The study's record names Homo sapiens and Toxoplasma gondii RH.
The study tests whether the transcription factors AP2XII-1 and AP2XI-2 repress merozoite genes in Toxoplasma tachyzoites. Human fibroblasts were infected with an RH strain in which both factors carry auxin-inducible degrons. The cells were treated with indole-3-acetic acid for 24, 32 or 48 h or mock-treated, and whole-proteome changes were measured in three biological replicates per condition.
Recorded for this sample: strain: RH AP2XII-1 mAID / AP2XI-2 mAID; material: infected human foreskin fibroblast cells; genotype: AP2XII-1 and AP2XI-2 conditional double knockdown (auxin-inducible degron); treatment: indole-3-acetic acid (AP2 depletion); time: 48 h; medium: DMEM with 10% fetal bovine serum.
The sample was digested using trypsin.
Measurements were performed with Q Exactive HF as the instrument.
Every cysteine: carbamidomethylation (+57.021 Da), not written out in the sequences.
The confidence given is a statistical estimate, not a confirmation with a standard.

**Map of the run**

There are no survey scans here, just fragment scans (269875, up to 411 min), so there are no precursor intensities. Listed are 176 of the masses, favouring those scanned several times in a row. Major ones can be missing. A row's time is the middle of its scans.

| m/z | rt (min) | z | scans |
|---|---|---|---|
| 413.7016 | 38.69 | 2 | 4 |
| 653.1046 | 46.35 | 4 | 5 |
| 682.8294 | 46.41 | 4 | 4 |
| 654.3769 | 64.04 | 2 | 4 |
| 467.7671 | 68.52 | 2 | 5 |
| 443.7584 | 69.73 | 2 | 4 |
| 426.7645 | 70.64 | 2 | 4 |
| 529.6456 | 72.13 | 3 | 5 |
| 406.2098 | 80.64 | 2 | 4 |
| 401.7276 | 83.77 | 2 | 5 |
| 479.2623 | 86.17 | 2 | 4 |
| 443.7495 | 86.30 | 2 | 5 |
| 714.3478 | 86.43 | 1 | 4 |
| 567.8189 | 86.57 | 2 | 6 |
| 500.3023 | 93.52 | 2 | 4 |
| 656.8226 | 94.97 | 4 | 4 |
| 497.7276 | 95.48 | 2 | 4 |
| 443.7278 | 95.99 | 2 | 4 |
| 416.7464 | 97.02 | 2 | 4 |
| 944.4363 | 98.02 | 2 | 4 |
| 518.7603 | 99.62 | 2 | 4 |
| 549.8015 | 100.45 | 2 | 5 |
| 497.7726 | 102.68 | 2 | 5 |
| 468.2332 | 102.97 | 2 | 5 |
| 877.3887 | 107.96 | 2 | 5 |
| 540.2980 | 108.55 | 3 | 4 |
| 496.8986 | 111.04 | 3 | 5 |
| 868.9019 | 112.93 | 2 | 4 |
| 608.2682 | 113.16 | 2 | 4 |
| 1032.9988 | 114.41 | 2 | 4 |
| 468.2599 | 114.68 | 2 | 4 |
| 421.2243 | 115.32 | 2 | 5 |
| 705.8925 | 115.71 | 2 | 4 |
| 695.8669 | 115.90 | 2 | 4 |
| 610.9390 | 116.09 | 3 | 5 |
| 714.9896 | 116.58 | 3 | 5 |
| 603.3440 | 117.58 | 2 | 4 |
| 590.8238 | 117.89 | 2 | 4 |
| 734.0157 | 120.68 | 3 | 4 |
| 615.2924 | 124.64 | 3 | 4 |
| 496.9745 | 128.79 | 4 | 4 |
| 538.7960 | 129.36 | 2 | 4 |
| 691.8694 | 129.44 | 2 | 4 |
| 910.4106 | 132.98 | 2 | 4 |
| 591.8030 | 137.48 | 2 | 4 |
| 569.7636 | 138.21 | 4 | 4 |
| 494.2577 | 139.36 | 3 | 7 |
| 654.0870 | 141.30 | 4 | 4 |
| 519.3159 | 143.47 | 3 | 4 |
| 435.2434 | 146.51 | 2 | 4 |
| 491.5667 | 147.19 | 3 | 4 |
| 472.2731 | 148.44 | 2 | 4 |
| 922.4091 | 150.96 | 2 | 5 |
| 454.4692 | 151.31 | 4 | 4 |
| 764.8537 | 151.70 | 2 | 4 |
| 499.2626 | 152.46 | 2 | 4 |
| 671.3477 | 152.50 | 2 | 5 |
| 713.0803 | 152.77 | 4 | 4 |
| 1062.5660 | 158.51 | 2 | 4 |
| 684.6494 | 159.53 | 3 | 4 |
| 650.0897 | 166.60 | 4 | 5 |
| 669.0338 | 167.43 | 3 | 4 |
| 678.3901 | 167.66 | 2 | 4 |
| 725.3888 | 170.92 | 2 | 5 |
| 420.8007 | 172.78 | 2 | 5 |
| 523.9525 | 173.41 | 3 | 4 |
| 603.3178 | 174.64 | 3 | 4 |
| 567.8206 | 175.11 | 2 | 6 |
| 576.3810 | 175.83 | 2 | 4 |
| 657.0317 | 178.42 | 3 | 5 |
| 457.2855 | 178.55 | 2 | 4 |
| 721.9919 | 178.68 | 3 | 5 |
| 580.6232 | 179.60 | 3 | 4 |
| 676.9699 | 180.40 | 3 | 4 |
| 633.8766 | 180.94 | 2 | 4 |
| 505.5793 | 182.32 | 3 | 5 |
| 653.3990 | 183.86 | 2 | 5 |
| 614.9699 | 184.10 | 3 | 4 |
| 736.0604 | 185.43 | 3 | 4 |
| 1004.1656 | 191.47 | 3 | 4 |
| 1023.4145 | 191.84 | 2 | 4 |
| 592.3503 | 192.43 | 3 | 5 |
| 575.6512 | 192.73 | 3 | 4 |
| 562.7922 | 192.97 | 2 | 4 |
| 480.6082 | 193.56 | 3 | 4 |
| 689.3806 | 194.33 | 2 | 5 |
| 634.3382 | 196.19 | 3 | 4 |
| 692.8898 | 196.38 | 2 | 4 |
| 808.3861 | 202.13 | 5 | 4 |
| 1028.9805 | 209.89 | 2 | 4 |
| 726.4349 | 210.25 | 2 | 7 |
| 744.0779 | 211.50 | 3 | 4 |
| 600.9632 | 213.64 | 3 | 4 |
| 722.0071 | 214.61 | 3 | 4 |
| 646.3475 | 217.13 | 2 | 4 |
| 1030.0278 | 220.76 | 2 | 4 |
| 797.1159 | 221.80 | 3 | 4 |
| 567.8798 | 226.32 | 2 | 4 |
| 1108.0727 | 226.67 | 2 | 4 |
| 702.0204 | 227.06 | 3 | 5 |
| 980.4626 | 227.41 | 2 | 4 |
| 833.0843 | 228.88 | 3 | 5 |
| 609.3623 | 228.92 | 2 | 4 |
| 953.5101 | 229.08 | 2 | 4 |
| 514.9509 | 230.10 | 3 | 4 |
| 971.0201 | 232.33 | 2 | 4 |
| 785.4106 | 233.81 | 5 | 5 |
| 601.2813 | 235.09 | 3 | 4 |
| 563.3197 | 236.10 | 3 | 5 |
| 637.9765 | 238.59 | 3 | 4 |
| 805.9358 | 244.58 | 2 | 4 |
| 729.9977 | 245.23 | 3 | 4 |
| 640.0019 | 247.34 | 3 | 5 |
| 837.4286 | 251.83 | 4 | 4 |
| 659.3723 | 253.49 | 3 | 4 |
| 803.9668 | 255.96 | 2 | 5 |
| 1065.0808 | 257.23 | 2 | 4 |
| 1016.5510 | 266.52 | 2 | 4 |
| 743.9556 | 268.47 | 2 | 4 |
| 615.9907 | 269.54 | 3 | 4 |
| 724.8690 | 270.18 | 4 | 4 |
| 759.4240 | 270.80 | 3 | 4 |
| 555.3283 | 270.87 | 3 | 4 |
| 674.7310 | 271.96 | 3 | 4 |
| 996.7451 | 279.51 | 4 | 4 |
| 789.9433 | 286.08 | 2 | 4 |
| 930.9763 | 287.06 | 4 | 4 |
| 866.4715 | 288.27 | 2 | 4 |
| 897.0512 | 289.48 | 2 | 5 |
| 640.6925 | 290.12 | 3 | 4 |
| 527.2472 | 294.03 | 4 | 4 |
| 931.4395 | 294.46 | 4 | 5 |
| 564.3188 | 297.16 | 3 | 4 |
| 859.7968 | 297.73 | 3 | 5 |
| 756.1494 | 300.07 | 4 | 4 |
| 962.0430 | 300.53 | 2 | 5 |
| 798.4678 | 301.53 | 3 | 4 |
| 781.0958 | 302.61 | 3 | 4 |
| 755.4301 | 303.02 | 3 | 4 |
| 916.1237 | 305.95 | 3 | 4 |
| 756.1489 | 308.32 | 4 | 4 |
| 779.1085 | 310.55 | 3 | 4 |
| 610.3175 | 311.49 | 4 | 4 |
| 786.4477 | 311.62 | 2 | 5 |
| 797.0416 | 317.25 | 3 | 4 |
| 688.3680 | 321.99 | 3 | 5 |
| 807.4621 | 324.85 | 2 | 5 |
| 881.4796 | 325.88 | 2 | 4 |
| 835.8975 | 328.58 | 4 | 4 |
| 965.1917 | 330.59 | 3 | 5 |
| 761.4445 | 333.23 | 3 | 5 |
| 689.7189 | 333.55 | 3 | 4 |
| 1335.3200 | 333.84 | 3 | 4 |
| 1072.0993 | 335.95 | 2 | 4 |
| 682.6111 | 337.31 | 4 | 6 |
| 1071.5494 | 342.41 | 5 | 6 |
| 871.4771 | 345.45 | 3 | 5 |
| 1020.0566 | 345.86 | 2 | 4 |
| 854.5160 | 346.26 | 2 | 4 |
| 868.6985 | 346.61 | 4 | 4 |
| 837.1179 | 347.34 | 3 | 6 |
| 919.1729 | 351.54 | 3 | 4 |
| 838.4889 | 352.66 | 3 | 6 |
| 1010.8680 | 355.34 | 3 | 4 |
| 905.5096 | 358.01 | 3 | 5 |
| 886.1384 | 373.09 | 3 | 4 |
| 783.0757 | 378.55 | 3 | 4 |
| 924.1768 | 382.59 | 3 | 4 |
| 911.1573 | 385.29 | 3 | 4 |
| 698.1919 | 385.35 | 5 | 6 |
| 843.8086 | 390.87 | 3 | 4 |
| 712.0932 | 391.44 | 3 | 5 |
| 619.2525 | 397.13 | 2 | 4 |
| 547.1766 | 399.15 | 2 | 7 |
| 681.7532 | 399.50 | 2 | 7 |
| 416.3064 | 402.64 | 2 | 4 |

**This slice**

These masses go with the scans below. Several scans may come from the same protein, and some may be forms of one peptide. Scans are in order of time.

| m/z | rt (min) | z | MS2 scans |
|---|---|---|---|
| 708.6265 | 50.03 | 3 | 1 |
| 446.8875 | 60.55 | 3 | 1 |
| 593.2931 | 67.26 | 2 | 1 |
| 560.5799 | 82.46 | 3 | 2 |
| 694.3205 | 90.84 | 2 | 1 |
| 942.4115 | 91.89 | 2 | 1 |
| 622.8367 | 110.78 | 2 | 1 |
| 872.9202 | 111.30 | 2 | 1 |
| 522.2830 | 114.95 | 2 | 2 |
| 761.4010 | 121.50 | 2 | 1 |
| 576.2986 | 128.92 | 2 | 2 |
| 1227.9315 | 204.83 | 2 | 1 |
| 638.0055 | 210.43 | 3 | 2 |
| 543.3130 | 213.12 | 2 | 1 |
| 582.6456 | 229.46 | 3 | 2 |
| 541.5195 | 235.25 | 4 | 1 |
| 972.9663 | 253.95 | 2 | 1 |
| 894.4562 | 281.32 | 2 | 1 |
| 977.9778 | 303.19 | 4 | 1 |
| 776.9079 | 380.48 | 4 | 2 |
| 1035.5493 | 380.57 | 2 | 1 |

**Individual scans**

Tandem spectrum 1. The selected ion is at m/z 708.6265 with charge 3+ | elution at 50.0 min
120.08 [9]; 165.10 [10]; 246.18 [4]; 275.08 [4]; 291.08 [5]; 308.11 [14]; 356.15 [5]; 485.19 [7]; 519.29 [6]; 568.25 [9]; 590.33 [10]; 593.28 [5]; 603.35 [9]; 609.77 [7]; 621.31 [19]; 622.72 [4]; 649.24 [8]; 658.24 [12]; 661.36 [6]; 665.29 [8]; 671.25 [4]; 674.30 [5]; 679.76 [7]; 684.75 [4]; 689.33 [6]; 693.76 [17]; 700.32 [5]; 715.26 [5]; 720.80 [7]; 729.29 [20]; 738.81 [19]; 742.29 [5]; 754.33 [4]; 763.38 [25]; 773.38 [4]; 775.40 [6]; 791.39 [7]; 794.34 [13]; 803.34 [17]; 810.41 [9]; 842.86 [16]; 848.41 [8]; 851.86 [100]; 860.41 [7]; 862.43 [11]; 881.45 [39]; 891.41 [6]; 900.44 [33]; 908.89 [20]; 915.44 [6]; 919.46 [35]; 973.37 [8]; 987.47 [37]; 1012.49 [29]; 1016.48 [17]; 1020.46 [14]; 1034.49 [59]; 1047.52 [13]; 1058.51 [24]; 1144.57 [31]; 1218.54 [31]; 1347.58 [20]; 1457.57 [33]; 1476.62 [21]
Identified fragments:
120.08  immonium F
246.18  y2
275.08  internal-CN
308.11  b2
356.15  internal-PEE
485.19  internal-PEEE
568.25  y16+++
603.35  y7
609.77  y12++
665.29  y13-H2O++
738.81  y14++
763.38  y8
794.34  y15-H2O++
803.34  y15++
842.86  y16-H2O++
851.86  y16++
900.44  y9
908.89  y17++
987.47  y10
1058.51  y11
1218.54  y12
1347.58  y13
1476.62  y14
What it could be:
1. FCNPEEECASHCGSAAAVK	0.99

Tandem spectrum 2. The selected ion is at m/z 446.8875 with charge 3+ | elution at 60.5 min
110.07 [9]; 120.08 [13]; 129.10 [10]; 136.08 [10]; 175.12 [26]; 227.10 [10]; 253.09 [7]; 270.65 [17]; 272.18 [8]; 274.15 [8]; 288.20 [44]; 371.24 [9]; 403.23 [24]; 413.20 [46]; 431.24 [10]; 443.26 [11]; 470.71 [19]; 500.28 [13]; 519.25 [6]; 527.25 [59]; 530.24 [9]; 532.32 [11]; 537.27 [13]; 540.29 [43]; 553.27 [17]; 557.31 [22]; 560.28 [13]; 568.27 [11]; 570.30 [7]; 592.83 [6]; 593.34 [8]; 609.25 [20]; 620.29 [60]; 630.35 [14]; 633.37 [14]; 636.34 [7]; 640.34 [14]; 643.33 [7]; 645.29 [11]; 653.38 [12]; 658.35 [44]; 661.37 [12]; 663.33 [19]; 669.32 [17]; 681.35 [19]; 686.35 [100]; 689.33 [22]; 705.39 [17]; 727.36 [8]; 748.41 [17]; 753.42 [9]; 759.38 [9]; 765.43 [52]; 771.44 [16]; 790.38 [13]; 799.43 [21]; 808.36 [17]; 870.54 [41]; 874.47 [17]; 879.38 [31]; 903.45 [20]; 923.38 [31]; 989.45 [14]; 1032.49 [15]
Identified fragments:
136.08  immonium Y
175.12  y1
274.15  y4++
371.24  a3
413.20  y6++
470.71  y7++
527.25  y8++
620.29  y9++
645.29  y5-NH3
808.36  y6-NH3
923.38  y7-NH3
1032.49  b8-NH3
What it could be:
1. VWIDYDRTDR	0.99

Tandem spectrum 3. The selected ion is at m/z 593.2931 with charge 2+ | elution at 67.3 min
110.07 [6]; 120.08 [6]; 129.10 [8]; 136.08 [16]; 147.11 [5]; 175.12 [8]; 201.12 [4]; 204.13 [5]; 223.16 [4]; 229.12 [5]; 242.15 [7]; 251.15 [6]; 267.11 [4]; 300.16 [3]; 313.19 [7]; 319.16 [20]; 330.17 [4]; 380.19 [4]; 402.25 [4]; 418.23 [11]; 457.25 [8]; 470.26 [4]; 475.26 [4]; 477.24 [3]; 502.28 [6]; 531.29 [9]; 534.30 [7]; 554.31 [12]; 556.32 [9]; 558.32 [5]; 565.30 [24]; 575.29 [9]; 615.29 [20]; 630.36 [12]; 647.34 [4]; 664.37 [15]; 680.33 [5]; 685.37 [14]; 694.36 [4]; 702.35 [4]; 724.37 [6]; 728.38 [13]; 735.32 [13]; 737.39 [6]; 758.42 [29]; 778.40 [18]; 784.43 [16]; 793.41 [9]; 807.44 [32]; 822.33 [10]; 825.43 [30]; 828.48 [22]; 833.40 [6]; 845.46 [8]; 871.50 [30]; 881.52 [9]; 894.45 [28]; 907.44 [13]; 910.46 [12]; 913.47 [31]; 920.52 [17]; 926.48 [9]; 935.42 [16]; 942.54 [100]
Identified fragments:
120.08  immonium F
129.10  y1-H2O
136.08  immonium Y
147.11  y1
204.13  y2
319.16  y3
418.23  y4
565.30  y5
647.34  y6-NH3
664.37  y6
793.41  y7
894.45  y8
What it could be:
1. AGYTEVFVN[Deamidated]GK	0.99

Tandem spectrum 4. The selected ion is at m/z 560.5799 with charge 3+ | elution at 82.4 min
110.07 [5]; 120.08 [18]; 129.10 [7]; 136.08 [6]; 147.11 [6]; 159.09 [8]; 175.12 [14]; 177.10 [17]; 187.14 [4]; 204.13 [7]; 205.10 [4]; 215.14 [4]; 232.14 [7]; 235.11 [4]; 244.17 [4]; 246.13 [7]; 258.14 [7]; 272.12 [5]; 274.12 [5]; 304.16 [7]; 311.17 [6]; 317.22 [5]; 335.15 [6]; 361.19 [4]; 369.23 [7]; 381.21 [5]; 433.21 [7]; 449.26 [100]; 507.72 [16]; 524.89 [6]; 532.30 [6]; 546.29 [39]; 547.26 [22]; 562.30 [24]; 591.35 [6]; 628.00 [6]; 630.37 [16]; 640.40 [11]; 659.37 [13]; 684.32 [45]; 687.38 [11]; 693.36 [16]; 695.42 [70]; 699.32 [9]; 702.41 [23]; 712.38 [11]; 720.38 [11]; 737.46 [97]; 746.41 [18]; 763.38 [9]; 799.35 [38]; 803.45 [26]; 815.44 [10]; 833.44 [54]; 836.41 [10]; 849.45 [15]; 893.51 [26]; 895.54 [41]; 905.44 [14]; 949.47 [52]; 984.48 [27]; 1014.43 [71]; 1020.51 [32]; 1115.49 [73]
Identified fragments:
110.07  immonium H
120.08  immonium F
159.09  immonium W
175.12  y1
177.10  a2
205.10  b2
232.14  y2
274.12  b3-H2O
361.19  y3
507.72  y8++
547.26  y4
684.32  y5
799.35  y6
1014.43  y8
1115.49  y9
What it could be:
1. GFSSWTSQDHWEGR	0.99

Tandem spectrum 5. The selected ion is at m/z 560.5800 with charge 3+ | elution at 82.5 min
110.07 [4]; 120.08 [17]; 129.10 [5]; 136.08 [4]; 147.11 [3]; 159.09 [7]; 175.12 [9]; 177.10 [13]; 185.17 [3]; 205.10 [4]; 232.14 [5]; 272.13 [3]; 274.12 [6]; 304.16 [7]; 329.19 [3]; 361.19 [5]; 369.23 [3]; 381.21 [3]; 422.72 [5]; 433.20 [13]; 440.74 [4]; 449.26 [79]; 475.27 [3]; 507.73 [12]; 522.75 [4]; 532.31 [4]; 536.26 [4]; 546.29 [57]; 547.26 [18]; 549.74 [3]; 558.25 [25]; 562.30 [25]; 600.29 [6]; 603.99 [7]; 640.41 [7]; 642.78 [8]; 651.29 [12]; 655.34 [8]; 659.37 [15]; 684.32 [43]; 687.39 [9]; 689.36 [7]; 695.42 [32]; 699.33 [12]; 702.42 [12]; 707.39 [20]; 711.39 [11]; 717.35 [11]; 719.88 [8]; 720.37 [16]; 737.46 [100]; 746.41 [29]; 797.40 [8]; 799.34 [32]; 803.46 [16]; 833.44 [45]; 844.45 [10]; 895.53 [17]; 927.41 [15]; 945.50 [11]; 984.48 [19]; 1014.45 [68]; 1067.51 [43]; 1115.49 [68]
The same precursor as scan 4 and at about the same time. Recurring here: that scan's y2, y3, y4, y5, y6, y8, y8++ and y9.
Identified fragments:
110.07  immonium H
120.08  immonium F
159.09  immonium W
175.12  y1
177.10  a2
205.10  b2
232.14  y2
274.12  b3-H2O
361.19  y3
507.73  y8++
547.26  y4
549.74  y9-NH3++
558.25  y9++
642.78  y10-NH3++
651.29  y10++
684.32  y5
799.34  y6
927.41  y7
1014.45  y8
1115.49  y9
What it could be:
1. GFSSWTSQDHWEGR	0.99

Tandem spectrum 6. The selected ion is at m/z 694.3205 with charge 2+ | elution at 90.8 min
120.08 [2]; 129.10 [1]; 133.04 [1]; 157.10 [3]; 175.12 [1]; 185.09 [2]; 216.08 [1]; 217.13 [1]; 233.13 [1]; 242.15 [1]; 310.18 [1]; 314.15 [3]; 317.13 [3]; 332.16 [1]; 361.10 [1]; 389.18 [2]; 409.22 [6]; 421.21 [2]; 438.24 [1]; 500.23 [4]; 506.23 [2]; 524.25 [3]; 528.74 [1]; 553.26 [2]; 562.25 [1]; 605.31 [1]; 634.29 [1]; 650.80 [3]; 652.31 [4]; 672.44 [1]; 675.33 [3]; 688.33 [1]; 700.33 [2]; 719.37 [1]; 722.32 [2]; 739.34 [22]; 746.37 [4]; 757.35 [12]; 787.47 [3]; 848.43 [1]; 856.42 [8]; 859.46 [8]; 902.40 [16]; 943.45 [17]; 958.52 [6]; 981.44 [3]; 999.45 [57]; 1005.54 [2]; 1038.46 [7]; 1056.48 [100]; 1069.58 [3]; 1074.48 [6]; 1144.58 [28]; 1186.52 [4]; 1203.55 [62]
Identified fragments:
120.08  immonium F
157.10  a2
175.12  y1
185.09  b2
314.15  b3-H2O
332.16  b3
389.18  b4
409.22  y3
500.23  y8++
524.25  y4
528.74  y9++
650.80  y11++
652.31  y5
739.34  y6
902.40  y7
981.44  y8-H2O
999.45  y8
1038.46  y9-H2O
1056.48  y9
1186.52  y10-NH3
1203.55  y10
What it could be:
1. SPFGPYSQDFSR	0.99

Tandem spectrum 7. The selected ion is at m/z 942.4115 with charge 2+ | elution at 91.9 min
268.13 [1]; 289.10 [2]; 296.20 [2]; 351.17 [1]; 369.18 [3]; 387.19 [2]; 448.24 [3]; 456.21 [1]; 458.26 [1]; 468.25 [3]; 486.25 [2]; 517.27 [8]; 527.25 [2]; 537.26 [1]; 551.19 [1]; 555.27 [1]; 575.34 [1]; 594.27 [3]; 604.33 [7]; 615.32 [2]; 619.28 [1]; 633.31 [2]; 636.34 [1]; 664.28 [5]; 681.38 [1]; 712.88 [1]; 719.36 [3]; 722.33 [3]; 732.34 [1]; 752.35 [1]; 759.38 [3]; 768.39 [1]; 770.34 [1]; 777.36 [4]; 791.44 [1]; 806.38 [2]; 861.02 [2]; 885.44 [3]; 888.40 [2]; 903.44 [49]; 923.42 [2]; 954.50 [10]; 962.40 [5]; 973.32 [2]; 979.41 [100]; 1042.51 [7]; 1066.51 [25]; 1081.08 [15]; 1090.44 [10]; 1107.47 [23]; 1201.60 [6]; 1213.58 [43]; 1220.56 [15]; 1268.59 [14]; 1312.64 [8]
Identified fragments:
289.10  internal-CQ
551.19  internal-DFCQ
594.27  y5
664.28  b5
722.33  y7
777.36  b6
888.40  b7-NH3
979.41  y9
1090.44  y10-NH3
1107.47  y10
1220.56  y11
What it could be:
1. IDFCQLQPCGAGTCTR	0.90

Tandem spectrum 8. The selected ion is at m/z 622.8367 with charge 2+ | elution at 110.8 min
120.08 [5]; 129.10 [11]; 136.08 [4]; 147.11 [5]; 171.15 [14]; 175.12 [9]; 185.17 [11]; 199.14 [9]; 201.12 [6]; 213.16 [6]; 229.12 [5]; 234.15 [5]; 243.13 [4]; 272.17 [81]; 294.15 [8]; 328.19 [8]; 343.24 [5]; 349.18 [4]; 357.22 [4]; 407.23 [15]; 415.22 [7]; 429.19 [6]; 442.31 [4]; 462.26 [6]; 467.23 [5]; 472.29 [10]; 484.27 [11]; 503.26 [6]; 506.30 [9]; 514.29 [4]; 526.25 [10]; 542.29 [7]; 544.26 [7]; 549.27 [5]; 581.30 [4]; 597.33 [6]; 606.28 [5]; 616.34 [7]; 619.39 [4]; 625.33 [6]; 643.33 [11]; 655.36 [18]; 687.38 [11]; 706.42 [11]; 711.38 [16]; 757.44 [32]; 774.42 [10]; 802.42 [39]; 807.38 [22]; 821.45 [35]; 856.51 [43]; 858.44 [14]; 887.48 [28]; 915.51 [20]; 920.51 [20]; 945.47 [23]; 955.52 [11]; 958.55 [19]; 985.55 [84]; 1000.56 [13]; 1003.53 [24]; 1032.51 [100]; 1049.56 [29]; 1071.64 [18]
Identified fragments:
120.08  immonium F
175.12  y1
185.17  a2
213.16  b2
272.17  y2
467.23  y4-NH3
597.33  y5
711.38  y6
858.44  y7
945.47  y8
1032.51  y9
What it could be:
1. VLSSFNIPDPR	0.99

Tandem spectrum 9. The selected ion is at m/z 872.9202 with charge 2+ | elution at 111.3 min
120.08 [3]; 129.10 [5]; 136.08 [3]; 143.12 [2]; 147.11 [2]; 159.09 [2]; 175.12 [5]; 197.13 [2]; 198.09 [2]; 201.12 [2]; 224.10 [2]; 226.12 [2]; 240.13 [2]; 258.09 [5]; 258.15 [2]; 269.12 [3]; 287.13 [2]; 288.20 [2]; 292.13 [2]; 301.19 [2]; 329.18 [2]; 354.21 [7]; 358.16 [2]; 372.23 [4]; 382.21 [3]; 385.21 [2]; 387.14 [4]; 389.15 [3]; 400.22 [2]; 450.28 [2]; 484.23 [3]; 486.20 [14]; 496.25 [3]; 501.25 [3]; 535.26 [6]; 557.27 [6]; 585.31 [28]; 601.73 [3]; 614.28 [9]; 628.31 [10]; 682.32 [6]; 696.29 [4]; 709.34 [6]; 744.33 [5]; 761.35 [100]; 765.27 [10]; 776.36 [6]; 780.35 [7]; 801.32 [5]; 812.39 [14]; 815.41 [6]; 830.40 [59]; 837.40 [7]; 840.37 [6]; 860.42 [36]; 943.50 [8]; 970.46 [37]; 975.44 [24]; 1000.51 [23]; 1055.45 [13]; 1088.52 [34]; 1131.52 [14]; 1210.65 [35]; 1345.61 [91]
Identified fragments:
129.10  y1-H2O
147.11  y1
197.13  internal-VP
198.09  b3-H2O
258.09  internal-PC
258.15  y2-H2O
301.19  a4
329.18  b4
372.23  a5
382.21  b5-H2O
387.14  internal-PEC
400.22  b5
486.20  internal-PCID
535.26  y4
682.32  internal-PCIDVP
744.33  y6-NH3
761.35  y6
860.42  y7
975.44  y8
1088.52  y9
1345.61  y11
What it could be:
1. GTGLAPCIDVPECVEK	0.99

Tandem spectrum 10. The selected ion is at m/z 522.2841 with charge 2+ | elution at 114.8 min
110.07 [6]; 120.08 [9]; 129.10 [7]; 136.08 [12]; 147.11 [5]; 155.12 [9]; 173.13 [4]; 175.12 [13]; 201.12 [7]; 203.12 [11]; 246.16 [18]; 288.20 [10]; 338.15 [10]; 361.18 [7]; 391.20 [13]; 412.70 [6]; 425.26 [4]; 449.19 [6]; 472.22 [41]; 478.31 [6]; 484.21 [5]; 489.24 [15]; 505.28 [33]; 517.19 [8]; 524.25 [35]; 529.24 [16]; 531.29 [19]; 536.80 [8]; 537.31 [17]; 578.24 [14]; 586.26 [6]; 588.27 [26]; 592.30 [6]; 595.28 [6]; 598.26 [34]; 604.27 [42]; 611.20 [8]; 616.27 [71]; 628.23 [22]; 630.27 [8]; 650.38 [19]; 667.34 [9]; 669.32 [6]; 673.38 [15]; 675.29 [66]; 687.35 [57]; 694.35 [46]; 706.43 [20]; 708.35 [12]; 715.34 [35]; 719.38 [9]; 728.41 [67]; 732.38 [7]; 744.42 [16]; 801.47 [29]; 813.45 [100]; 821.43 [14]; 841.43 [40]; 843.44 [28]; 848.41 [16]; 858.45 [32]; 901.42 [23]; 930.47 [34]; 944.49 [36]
Identified fragments:
129.10  y1-H2O
136.08  immonium Y
147.11  y1
203.12  a2
489.24  b4-H2O
537.31  y4
604.27  b5-NH3
650.38  y5
813.45  y6
944.49  y7
What it could be:
1. VMYLNLYK	0.99

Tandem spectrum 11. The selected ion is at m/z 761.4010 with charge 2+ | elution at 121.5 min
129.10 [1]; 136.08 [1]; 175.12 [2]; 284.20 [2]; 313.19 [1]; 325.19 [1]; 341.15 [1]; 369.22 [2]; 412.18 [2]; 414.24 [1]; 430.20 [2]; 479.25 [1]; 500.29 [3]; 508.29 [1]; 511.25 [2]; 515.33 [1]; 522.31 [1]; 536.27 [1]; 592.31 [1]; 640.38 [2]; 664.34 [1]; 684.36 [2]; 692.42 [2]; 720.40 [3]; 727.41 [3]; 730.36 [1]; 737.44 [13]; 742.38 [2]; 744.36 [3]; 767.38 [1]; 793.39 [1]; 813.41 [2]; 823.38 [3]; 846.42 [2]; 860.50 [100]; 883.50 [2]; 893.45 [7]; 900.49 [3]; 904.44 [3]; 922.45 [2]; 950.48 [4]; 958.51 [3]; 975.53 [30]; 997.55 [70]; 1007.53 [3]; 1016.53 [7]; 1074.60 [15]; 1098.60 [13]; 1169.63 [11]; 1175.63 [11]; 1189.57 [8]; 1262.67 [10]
Identified fragments:
136.08  immonium Y
175.12  y1
284.20  internal-GIL
341.15  internal-DPAG
430.20  b5-H2O
522.31  y4
692.42  y6
860.50  y8
958.51  y9-NH3
975.53  y9
1074.60  y10
1175.63  y11
1262.67  y12
What it could be:
1. SATSTVDPAGILYAR	0.99

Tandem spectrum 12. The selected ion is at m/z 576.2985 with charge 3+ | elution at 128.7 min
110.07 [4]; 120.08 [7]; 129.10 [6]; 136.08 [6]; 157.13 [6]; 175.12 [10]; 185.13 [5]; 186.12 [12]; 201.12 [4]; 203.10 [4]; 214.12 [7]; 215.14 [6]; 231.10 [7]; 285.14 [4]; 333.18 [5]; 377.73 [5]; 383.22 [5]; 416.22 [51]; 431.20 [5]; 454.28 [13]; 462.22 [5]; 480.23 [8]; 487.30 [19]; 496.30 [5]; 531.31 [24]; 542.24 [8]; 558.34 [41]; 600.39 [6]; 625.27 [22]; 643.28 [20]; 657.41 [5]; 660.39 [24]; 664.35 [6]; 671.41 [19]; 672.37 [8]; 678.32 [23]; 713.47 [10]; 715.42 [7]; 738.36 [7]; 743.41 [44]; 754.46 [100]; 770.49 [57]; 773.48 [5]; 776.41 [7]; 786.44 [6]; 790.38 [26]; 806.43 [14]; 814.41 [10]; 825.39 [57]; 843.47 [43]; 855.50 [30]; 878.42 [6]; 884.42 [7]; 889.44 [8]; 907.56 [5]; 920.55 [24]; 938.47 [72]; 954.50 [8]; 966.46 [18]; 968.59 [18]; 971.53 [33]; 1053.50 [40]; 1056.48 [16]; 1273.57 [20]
Identified fragments:
110.07  immonium H
120.08  immonium F
175.12  y1
285.14  b2
462.22  b8-H2O++
487.30  y4
542.24  b4
558.34  y5
625.27  b5-H2O
643.28  b5
671.41  y6
738.36  b6-H2O
786.44  y7
843.47  y8
884.42  b7
954.50  y9-NH3
971.53  y9
1056.48  b9
What it could be:
1. HFEQTLQGDLAAIQR	0.90
Another precursor seems to contribute: ITELGYSCFYIHAR (3+, m/z 577.28): b2 215.14, y3 383.22, y4 496.30, y6 806.43, y7 966.46, y8 1053.50

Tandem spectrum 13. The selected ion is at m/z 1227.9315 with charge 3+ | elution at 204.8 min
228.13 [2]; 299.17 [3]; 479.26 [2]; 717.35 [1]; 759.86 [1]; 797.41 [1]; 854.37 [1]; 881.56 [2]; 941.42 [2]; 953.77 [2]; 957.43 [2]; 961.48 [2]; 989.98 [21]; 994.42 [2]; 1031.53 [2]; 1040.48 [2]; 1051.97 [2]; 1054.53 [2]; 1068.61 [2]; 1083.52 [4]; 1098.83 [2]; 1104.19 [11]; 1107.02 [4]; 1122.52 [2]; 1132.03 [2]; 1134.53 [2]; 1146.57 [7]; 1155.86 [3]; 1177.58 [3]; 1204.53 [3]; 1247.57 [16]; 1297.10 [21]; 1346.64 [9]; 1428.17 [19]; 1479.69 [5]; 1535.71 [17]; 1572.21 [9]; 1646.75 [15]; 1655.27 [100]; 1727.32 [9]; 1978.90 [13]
Identified fragments: -
What it could be: no peptide assigned

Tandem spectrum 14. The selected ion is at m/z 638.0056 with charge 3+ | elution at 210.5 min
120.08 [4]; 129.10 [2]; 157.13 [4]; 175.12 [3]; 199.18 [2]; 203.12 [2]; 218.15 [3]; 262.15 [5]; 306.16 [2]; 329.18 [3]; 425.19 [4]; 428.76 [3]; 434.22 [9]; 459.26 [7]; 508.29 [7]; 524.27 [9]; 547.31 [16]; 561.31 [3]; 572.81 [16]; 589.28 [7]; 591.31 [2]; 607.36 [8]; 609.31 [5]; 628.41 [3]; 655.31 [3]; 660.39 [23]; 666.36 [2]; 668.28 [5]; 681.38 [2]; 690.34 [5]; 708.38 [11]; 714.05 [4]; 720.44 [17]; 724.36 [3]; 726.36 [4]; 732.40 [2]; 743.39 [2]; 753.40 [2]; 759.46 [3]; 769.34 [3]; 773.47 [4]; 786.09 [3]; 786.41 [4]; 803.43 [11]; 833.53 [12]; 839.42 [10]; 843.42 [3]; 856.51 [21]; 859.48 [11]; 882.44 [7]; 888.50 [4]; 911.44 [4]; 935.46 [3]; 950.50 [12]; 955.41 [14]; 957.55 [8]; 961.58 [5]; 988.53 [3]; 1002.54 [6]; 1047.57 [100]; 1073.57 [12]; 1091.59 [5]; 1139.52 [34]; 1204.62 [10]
Identified fragments:
129.10  y1-H2O
157.13  a2
218.15  y2
329.18  y3-H2O
425.19  internal-WTH
434.22  y4
547.31  y5
591.31  b5-H2O
609.31  b5
660.39  y6
708.38  b6
773.47  y7
839.42  b7
888.50  y8
1002.54  y9
1073.57  y10
1139.52  b10
1204.62  y11
What it could be:
1. AIWTHVMANDLLLSEAK	0.99

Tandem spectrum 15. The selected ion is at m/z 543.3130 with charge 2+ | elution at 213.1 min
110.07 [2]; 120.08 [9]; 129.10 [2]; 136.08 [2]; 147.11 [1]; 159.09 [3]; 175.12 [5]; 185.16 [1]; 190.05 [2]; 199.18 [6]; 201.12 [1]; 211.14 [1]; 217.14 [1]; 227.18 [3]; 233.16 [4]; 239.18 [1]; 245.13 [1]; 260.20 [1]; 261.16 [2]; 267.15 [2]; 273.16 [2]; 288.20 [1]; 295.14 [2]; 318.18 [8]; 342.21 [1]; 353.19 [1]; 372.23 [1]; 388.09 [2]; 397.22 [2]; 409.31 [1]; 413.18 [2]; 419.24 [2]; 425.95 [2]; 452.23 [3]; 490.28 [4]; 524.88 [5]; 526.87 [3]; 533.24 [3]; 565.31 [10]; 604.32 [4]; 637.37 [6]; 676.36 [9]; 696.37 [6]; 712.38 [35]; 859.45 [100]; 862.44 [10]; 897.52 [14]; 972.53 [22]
Identified fragments:
120.08  immonium F
136.08  immonium Y
175.12  y1
199.18  a2
227.18  b2
233.16  internal-LF-CO
261.16  internal-LF
267.15  internal-FF-CO
295.14  internal-FF
452.23  y3
565.31  y4
712.38  y5
859.45  y6
972.53  y7
What it could be:
1. ILFFINYR	0.99

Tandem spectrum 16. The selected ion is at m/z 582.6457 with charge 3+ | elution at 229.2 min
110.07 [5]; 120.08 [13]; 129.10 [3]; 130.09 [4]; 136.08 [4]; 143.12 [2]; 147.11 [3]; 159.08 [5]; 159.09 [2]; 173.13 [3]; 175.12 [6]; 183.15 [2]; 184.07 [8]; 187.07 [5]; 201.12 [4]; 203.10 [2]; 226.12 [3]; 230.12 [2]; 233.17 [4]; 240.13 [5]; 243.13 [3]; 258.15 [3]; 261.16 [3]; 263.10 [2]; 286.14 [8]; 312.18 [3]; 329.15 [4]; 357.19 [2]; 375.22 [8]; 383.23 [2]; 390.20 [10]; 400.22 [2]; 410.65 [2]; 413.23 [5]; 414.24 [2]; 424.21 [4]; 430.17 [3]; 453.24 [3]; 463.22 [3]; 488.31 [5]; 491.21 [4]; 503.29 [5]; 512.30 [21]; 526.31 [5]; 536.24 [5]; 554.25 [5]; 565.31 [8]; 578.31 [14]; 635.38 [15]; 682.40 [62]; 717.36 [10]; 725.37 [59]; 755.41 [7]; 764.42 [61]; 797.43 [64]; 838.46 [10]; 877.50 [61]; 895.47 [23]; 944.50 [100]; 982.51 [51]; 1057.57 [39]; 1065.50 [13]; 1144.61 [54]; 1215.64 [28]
Identified fragments:
110.07  immonium H
120.08  immonium F
159.08  internal-TG
173.13  internal-SL-CO
175.12  y1
201.12  internal-SL
203.10  b2
230.12  internal-AAS
233.17  internal-LF-CO
240.13  internal-GSL-H2O
258.15  internal-GSL
261.16  internal-LF
263.10  internal-FD
286.14  internal-DGL
312.18  y2
329.15  b4-H2O
390.20  y7-H2O++
512.30  y4
682.40  y6
797.43  y7
944.50  y8
1057.57  y9
1144.61  y10
1215.64  y11
What it could be:
1. TTGSLAASLFDGLSIHR	0.99

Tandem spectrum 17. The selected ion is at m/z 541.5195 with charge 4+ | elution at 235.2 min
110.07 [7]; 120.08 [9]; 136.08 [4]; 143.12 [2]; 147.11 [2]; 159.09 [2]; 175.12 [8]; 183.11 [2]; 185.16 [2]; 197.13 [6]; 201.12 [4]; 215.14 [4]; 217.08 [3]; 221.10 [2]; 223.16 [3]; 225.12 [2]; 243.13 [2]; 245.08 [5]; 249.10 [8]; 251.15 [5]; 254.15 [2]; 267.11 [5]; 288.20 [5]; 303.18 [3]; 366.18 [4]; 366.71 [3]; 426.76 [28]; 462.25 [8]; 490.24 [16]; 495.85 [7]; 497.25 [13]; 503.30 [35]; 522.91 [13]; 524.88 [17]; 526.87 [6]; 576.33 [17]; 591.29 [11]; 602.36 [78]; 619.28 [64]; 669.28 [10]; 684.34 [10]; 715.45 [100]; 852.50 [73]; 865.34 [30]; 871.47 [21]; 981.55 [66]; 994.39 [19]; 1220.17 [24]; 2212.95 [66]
Identified fragments:
110.07  immonium H
175.12  y1
183.11  internal-VT-H2O
201.12  internal-VT
215.14  a2
217.08  internal-DE-CO
223.16  internal-HL-CO
225.12  b2-H2O
243.13  b2
245.08  internal-DE
249.10  internal-HE-H2O
251.15  internal-HL
267.11  internal-HE
288.20  y2
366.18  internal-VEH
426.76  y7++
490.24  b4-H2O
503.30  y4
576.33  y10++
602.36  y5
619.28  b5-H2O
715.45  y6
852.50  y7
981.55  y8
994.39  b8-H2O
What it could be:
1. ELQHEMDEAVEHLVTNLR	0.99

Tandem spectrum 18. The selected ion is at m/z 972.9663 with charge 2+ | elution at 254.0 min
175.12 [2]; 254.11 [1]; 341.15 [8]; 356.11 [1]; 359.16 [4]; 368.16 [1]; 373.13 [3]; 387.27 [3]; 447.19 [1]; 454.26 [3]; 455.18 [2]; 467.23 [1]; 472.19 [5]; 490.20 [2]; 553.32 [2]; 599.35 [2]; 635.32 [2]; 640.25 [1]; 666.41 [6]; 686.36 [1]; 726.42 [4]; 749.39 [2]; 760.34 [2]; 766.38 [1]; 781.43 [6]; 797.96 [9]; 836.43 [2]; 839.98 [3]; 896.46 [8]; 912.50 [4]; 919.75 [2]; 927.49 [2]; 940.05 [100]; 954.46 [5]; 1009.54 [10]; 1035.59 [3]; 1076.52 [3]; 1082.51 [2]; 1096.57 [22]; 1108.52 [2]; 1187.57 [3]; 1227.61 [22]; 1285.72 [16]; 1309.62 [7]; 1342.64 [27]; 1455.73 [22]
Identified fragments:
175.12  y1
254.11  b2-H2O
341.15  b3-H2O
359.16  b3
447.19  internal-SMLD
454.26  y4
472.19  b4-H2O
490.20  b4
553.32  y5
666.41  y6
781.43  y7
896.46  y8
1009.54  y9
1096.57  y10
1227.61  y11
1342.64  y12
1455.73  y13
What it could be:
1. [Acetyl]-TQSMLDMSLDDIVAAHR	0.99

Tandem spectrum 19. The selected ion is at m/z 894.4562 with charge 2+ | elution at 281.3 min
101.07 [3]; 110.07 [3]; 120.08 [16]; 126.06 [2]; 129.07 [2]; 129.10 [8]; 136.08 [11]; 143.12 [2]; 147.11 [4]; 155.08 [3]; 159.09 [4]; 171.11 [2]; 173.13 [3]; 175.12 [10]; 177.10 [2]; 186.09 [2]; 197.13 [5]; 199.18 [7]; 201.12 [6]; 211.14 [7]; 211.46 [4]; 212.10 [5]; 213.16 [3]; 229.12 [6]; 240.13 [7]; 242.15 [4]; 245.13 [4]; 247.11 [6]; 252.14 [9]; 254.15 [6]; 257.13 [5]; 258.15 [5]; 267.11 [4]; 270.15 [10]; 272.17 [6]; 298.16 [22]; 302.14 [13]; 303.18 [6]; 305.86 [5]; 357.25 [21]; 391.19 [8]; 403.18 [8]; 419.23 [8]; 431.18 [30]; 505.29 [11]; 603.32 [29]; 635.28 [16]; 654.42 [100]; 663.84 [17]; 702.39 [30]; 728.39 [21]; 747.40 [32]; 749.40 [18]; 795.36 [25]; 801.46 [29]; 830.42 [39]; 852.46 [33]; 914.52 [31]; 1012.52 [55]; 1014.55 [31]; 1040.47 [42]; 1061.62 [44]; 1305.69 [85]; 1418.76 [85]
Identified fragments: -
What it could be: unassigned

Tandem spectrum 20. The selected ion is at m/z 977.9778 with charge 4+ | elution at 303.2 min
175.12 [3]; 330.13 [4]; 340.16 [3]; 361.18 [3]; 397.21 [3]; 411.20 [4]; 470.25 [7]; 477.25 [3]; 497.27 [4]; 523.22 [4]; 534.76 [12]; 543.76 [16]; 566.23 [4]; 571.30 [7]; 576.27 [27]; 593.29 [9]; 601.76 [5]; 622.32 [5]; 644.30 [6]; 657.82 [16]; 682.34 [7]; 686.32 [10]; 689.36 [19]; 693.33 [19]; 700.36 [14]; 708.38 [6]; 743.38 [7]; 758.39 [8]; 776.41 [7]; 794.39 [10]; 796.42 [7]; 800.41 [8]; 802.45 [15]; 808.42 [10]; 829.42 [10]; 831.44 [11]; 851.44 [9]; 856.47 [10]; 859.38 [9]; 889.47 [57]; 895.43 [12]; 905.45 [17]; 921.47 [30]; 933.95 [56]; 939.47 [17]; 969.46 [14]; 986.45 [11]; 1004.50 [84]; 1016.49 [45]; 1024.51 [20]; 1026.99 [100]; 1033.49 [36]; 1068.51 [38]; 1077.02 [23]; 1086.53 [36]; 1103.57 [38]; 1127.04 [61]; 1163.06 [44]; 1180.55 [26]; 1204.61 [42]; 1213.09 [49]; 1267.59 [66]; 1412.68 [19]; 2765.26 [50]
Identified fragments: -
What it could be: no peptide assigned

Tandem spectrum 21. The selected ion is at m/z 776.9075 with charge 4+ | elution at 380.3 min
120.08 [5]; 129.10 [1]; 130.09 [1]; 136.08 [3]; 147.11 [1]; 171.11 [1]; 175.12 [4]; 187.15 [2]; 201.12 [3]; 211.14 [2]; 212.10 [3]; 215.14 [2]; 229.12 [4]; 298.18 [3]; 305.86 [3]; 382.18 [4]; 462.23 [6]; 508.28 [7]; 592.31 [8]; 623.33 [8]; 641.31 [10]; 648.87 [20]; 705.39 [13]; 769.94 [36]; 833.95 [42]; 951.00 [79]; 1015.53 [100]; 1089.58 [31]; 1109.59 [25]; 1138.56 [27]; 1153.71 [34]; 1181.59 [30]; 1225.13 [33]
Identified fragments:
120.08  immonium F
171.11  internal-GI
175.12  y1
187.15  internal-LT-CO
201.12  a2
215.14  internal-LT
229.12  b2
592.31  y10++
648.87  y11++
705.39  y12++
833.95  y14++
951.00  y16++
1015.53  y17++
What it could be:
1. LDLTTISSPFESFEQLLAGIRPHTFER	0.90

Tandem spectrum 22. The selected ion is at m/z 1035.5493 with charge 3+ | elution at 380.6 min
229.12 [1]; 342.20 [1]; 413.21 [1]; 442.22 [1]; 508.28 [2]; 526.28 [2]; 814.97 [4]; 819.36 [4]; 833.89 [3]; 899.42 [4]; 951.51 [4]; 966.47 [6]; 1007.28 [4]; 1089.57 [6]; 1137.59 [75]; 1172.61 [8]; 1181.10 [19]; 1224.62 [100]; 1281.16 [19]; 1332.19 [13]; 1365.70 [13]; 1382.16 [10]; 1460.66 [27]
Identified fragments:
229.12  b2
342.20  b3
526.28  b5-H2O
1137.59  y19++
1172.61  y20-NH3++
1181.10  y20++
1224.62  y21++
1281.16  y22++
What it could be:
1. LDLTTISSPFESFEQLLAGIRPHTFER	0.60
2. another sequence or form	0.40

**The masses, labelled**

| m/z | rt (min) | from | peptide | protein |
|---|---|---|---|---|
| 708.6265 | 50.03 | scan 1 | FCNPEEECASHCGSAAAVK | MIC8 |
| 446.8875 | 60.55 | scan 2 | VWIDYDRTDR | RNA recognition motif-containing protein (B9PTB9) |
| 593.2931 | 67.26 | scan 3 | AGYTEVFVN[Deamidated]GK | MIC8 |
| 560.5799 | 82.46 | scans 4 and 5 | GFSSWTSQDHWEGR | RNA recognition motif-containing protein (B9PTB9) |
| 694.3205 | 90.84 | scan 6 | SPFGPYSQDFSR | RNA recognition motif-containing protein (B9PTB9) |
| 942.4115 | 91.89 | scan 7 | IDFCQLQPCGAGTCTR | MIC8 |
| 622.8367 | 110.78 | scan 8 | VLSSFNIPDPR | Putative RSC6/BAF60A-like with A SWIB domain, related protein (A0A125YTM0) |
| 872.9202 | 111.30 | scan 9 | GTGLAPCIDVPECVEK | Putative RSC6/BAF60A-like with A SWIB domain, related protein (A0A125YTM0) |
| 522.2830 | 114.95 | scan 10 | VMYLNLYK | Putative RSC6/BAF60A-like with A SWIB domain, related protein (A0A125YTM0) |
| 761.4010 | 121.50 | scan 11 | SATSTVDPAGILYAR | Putative RSC6/BAF60A-like with A SWIB domain, related protein (A0A125YTM0) |
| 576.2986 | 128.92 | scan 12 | HFEQTLQGDLAAIQR | Uncharacterized protein (A0A7J6KCK9) |
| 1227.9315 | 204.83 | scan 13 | not assigned | - |
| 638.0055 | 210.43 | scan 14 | AIWTHVMANDLLLSEAK | Putative RSC6/BAF60A-like with A SWIB domain, related protein (A0A125YTM0) |
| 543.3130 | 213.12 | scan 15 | ILFFINYR | Putative RSC6/BAF60A-like with A SWIB domain, related protein (A0A125YTM0) |
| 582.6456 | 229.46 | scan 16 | TTGSLAASLFDGLSIHR | Putative RSC6/BAF60A-like with A SWIB domain, related protein (A0A125YTM0) |
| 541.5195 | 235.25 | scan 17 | ELQHEMDEAVEHLVTNLR | Putative RSC6/BAF60A-like with A SWIB domain, related protein (A0A125YTM0) |
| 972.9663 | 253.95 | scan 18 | [Acetyl]-TQSMLDMSLDDIVAAHR | RNA recognition motif-containing protein (B9PTB9) |
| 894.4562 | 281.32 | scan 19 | not assigned | - |
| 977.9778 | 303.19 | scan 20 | not assigned | - |
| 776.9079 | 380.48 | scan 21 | LDLTTISSPFESFEQLLAGIRPHTFER | Uncharacterized protein (A0A7J6KCK9) |
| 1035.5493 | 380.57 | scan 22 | LDLTTISSPFESFEQLLAGIRPHTFER (uncertain) | Uncharacterized protein (A0A7J6KCK9), if the peptide is right |

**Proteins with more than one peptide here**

- Scans 1, 3 and 7: 3 peptides of Micronemal protein 8 (MIC8, Q9BIM7, Toxoplasma gondii). These scans cover residues 169-184, 380-390 and 438-456 of its 684 residues.
- Scans 2, 4, 5, 6 and 18: 4 peptides of RNA recognition motif-containing protein (BN1205_084640, B9PTB9, Toxoplasma gondii). These scans cover residues 2-18, 61-74, 147-156 and 202-213 of its 228 residues.
- Scans 8, 9, 10, 11, 14, 15, 16 and 17: 8 peptides of Putative RSC6/BAF60A-like with A SWIB domain, related protein (BN1205_003770, A0A125YTM0, Toxoplasma gondii). These scans cover residues 84-99, 113-130, 291-307, 317-324, 352-368, 391-405, 600-607 and 678-688 of its 962 residues.
- Scans 12 and 21: 2 peptides of Uncharacterized protein (TGRH88_016840, A0A7J6KCK9, Toxoplasma gondii). These scans cover residues 15-29 and 108-134 of its 153 residues. Scan 22 may belong here too.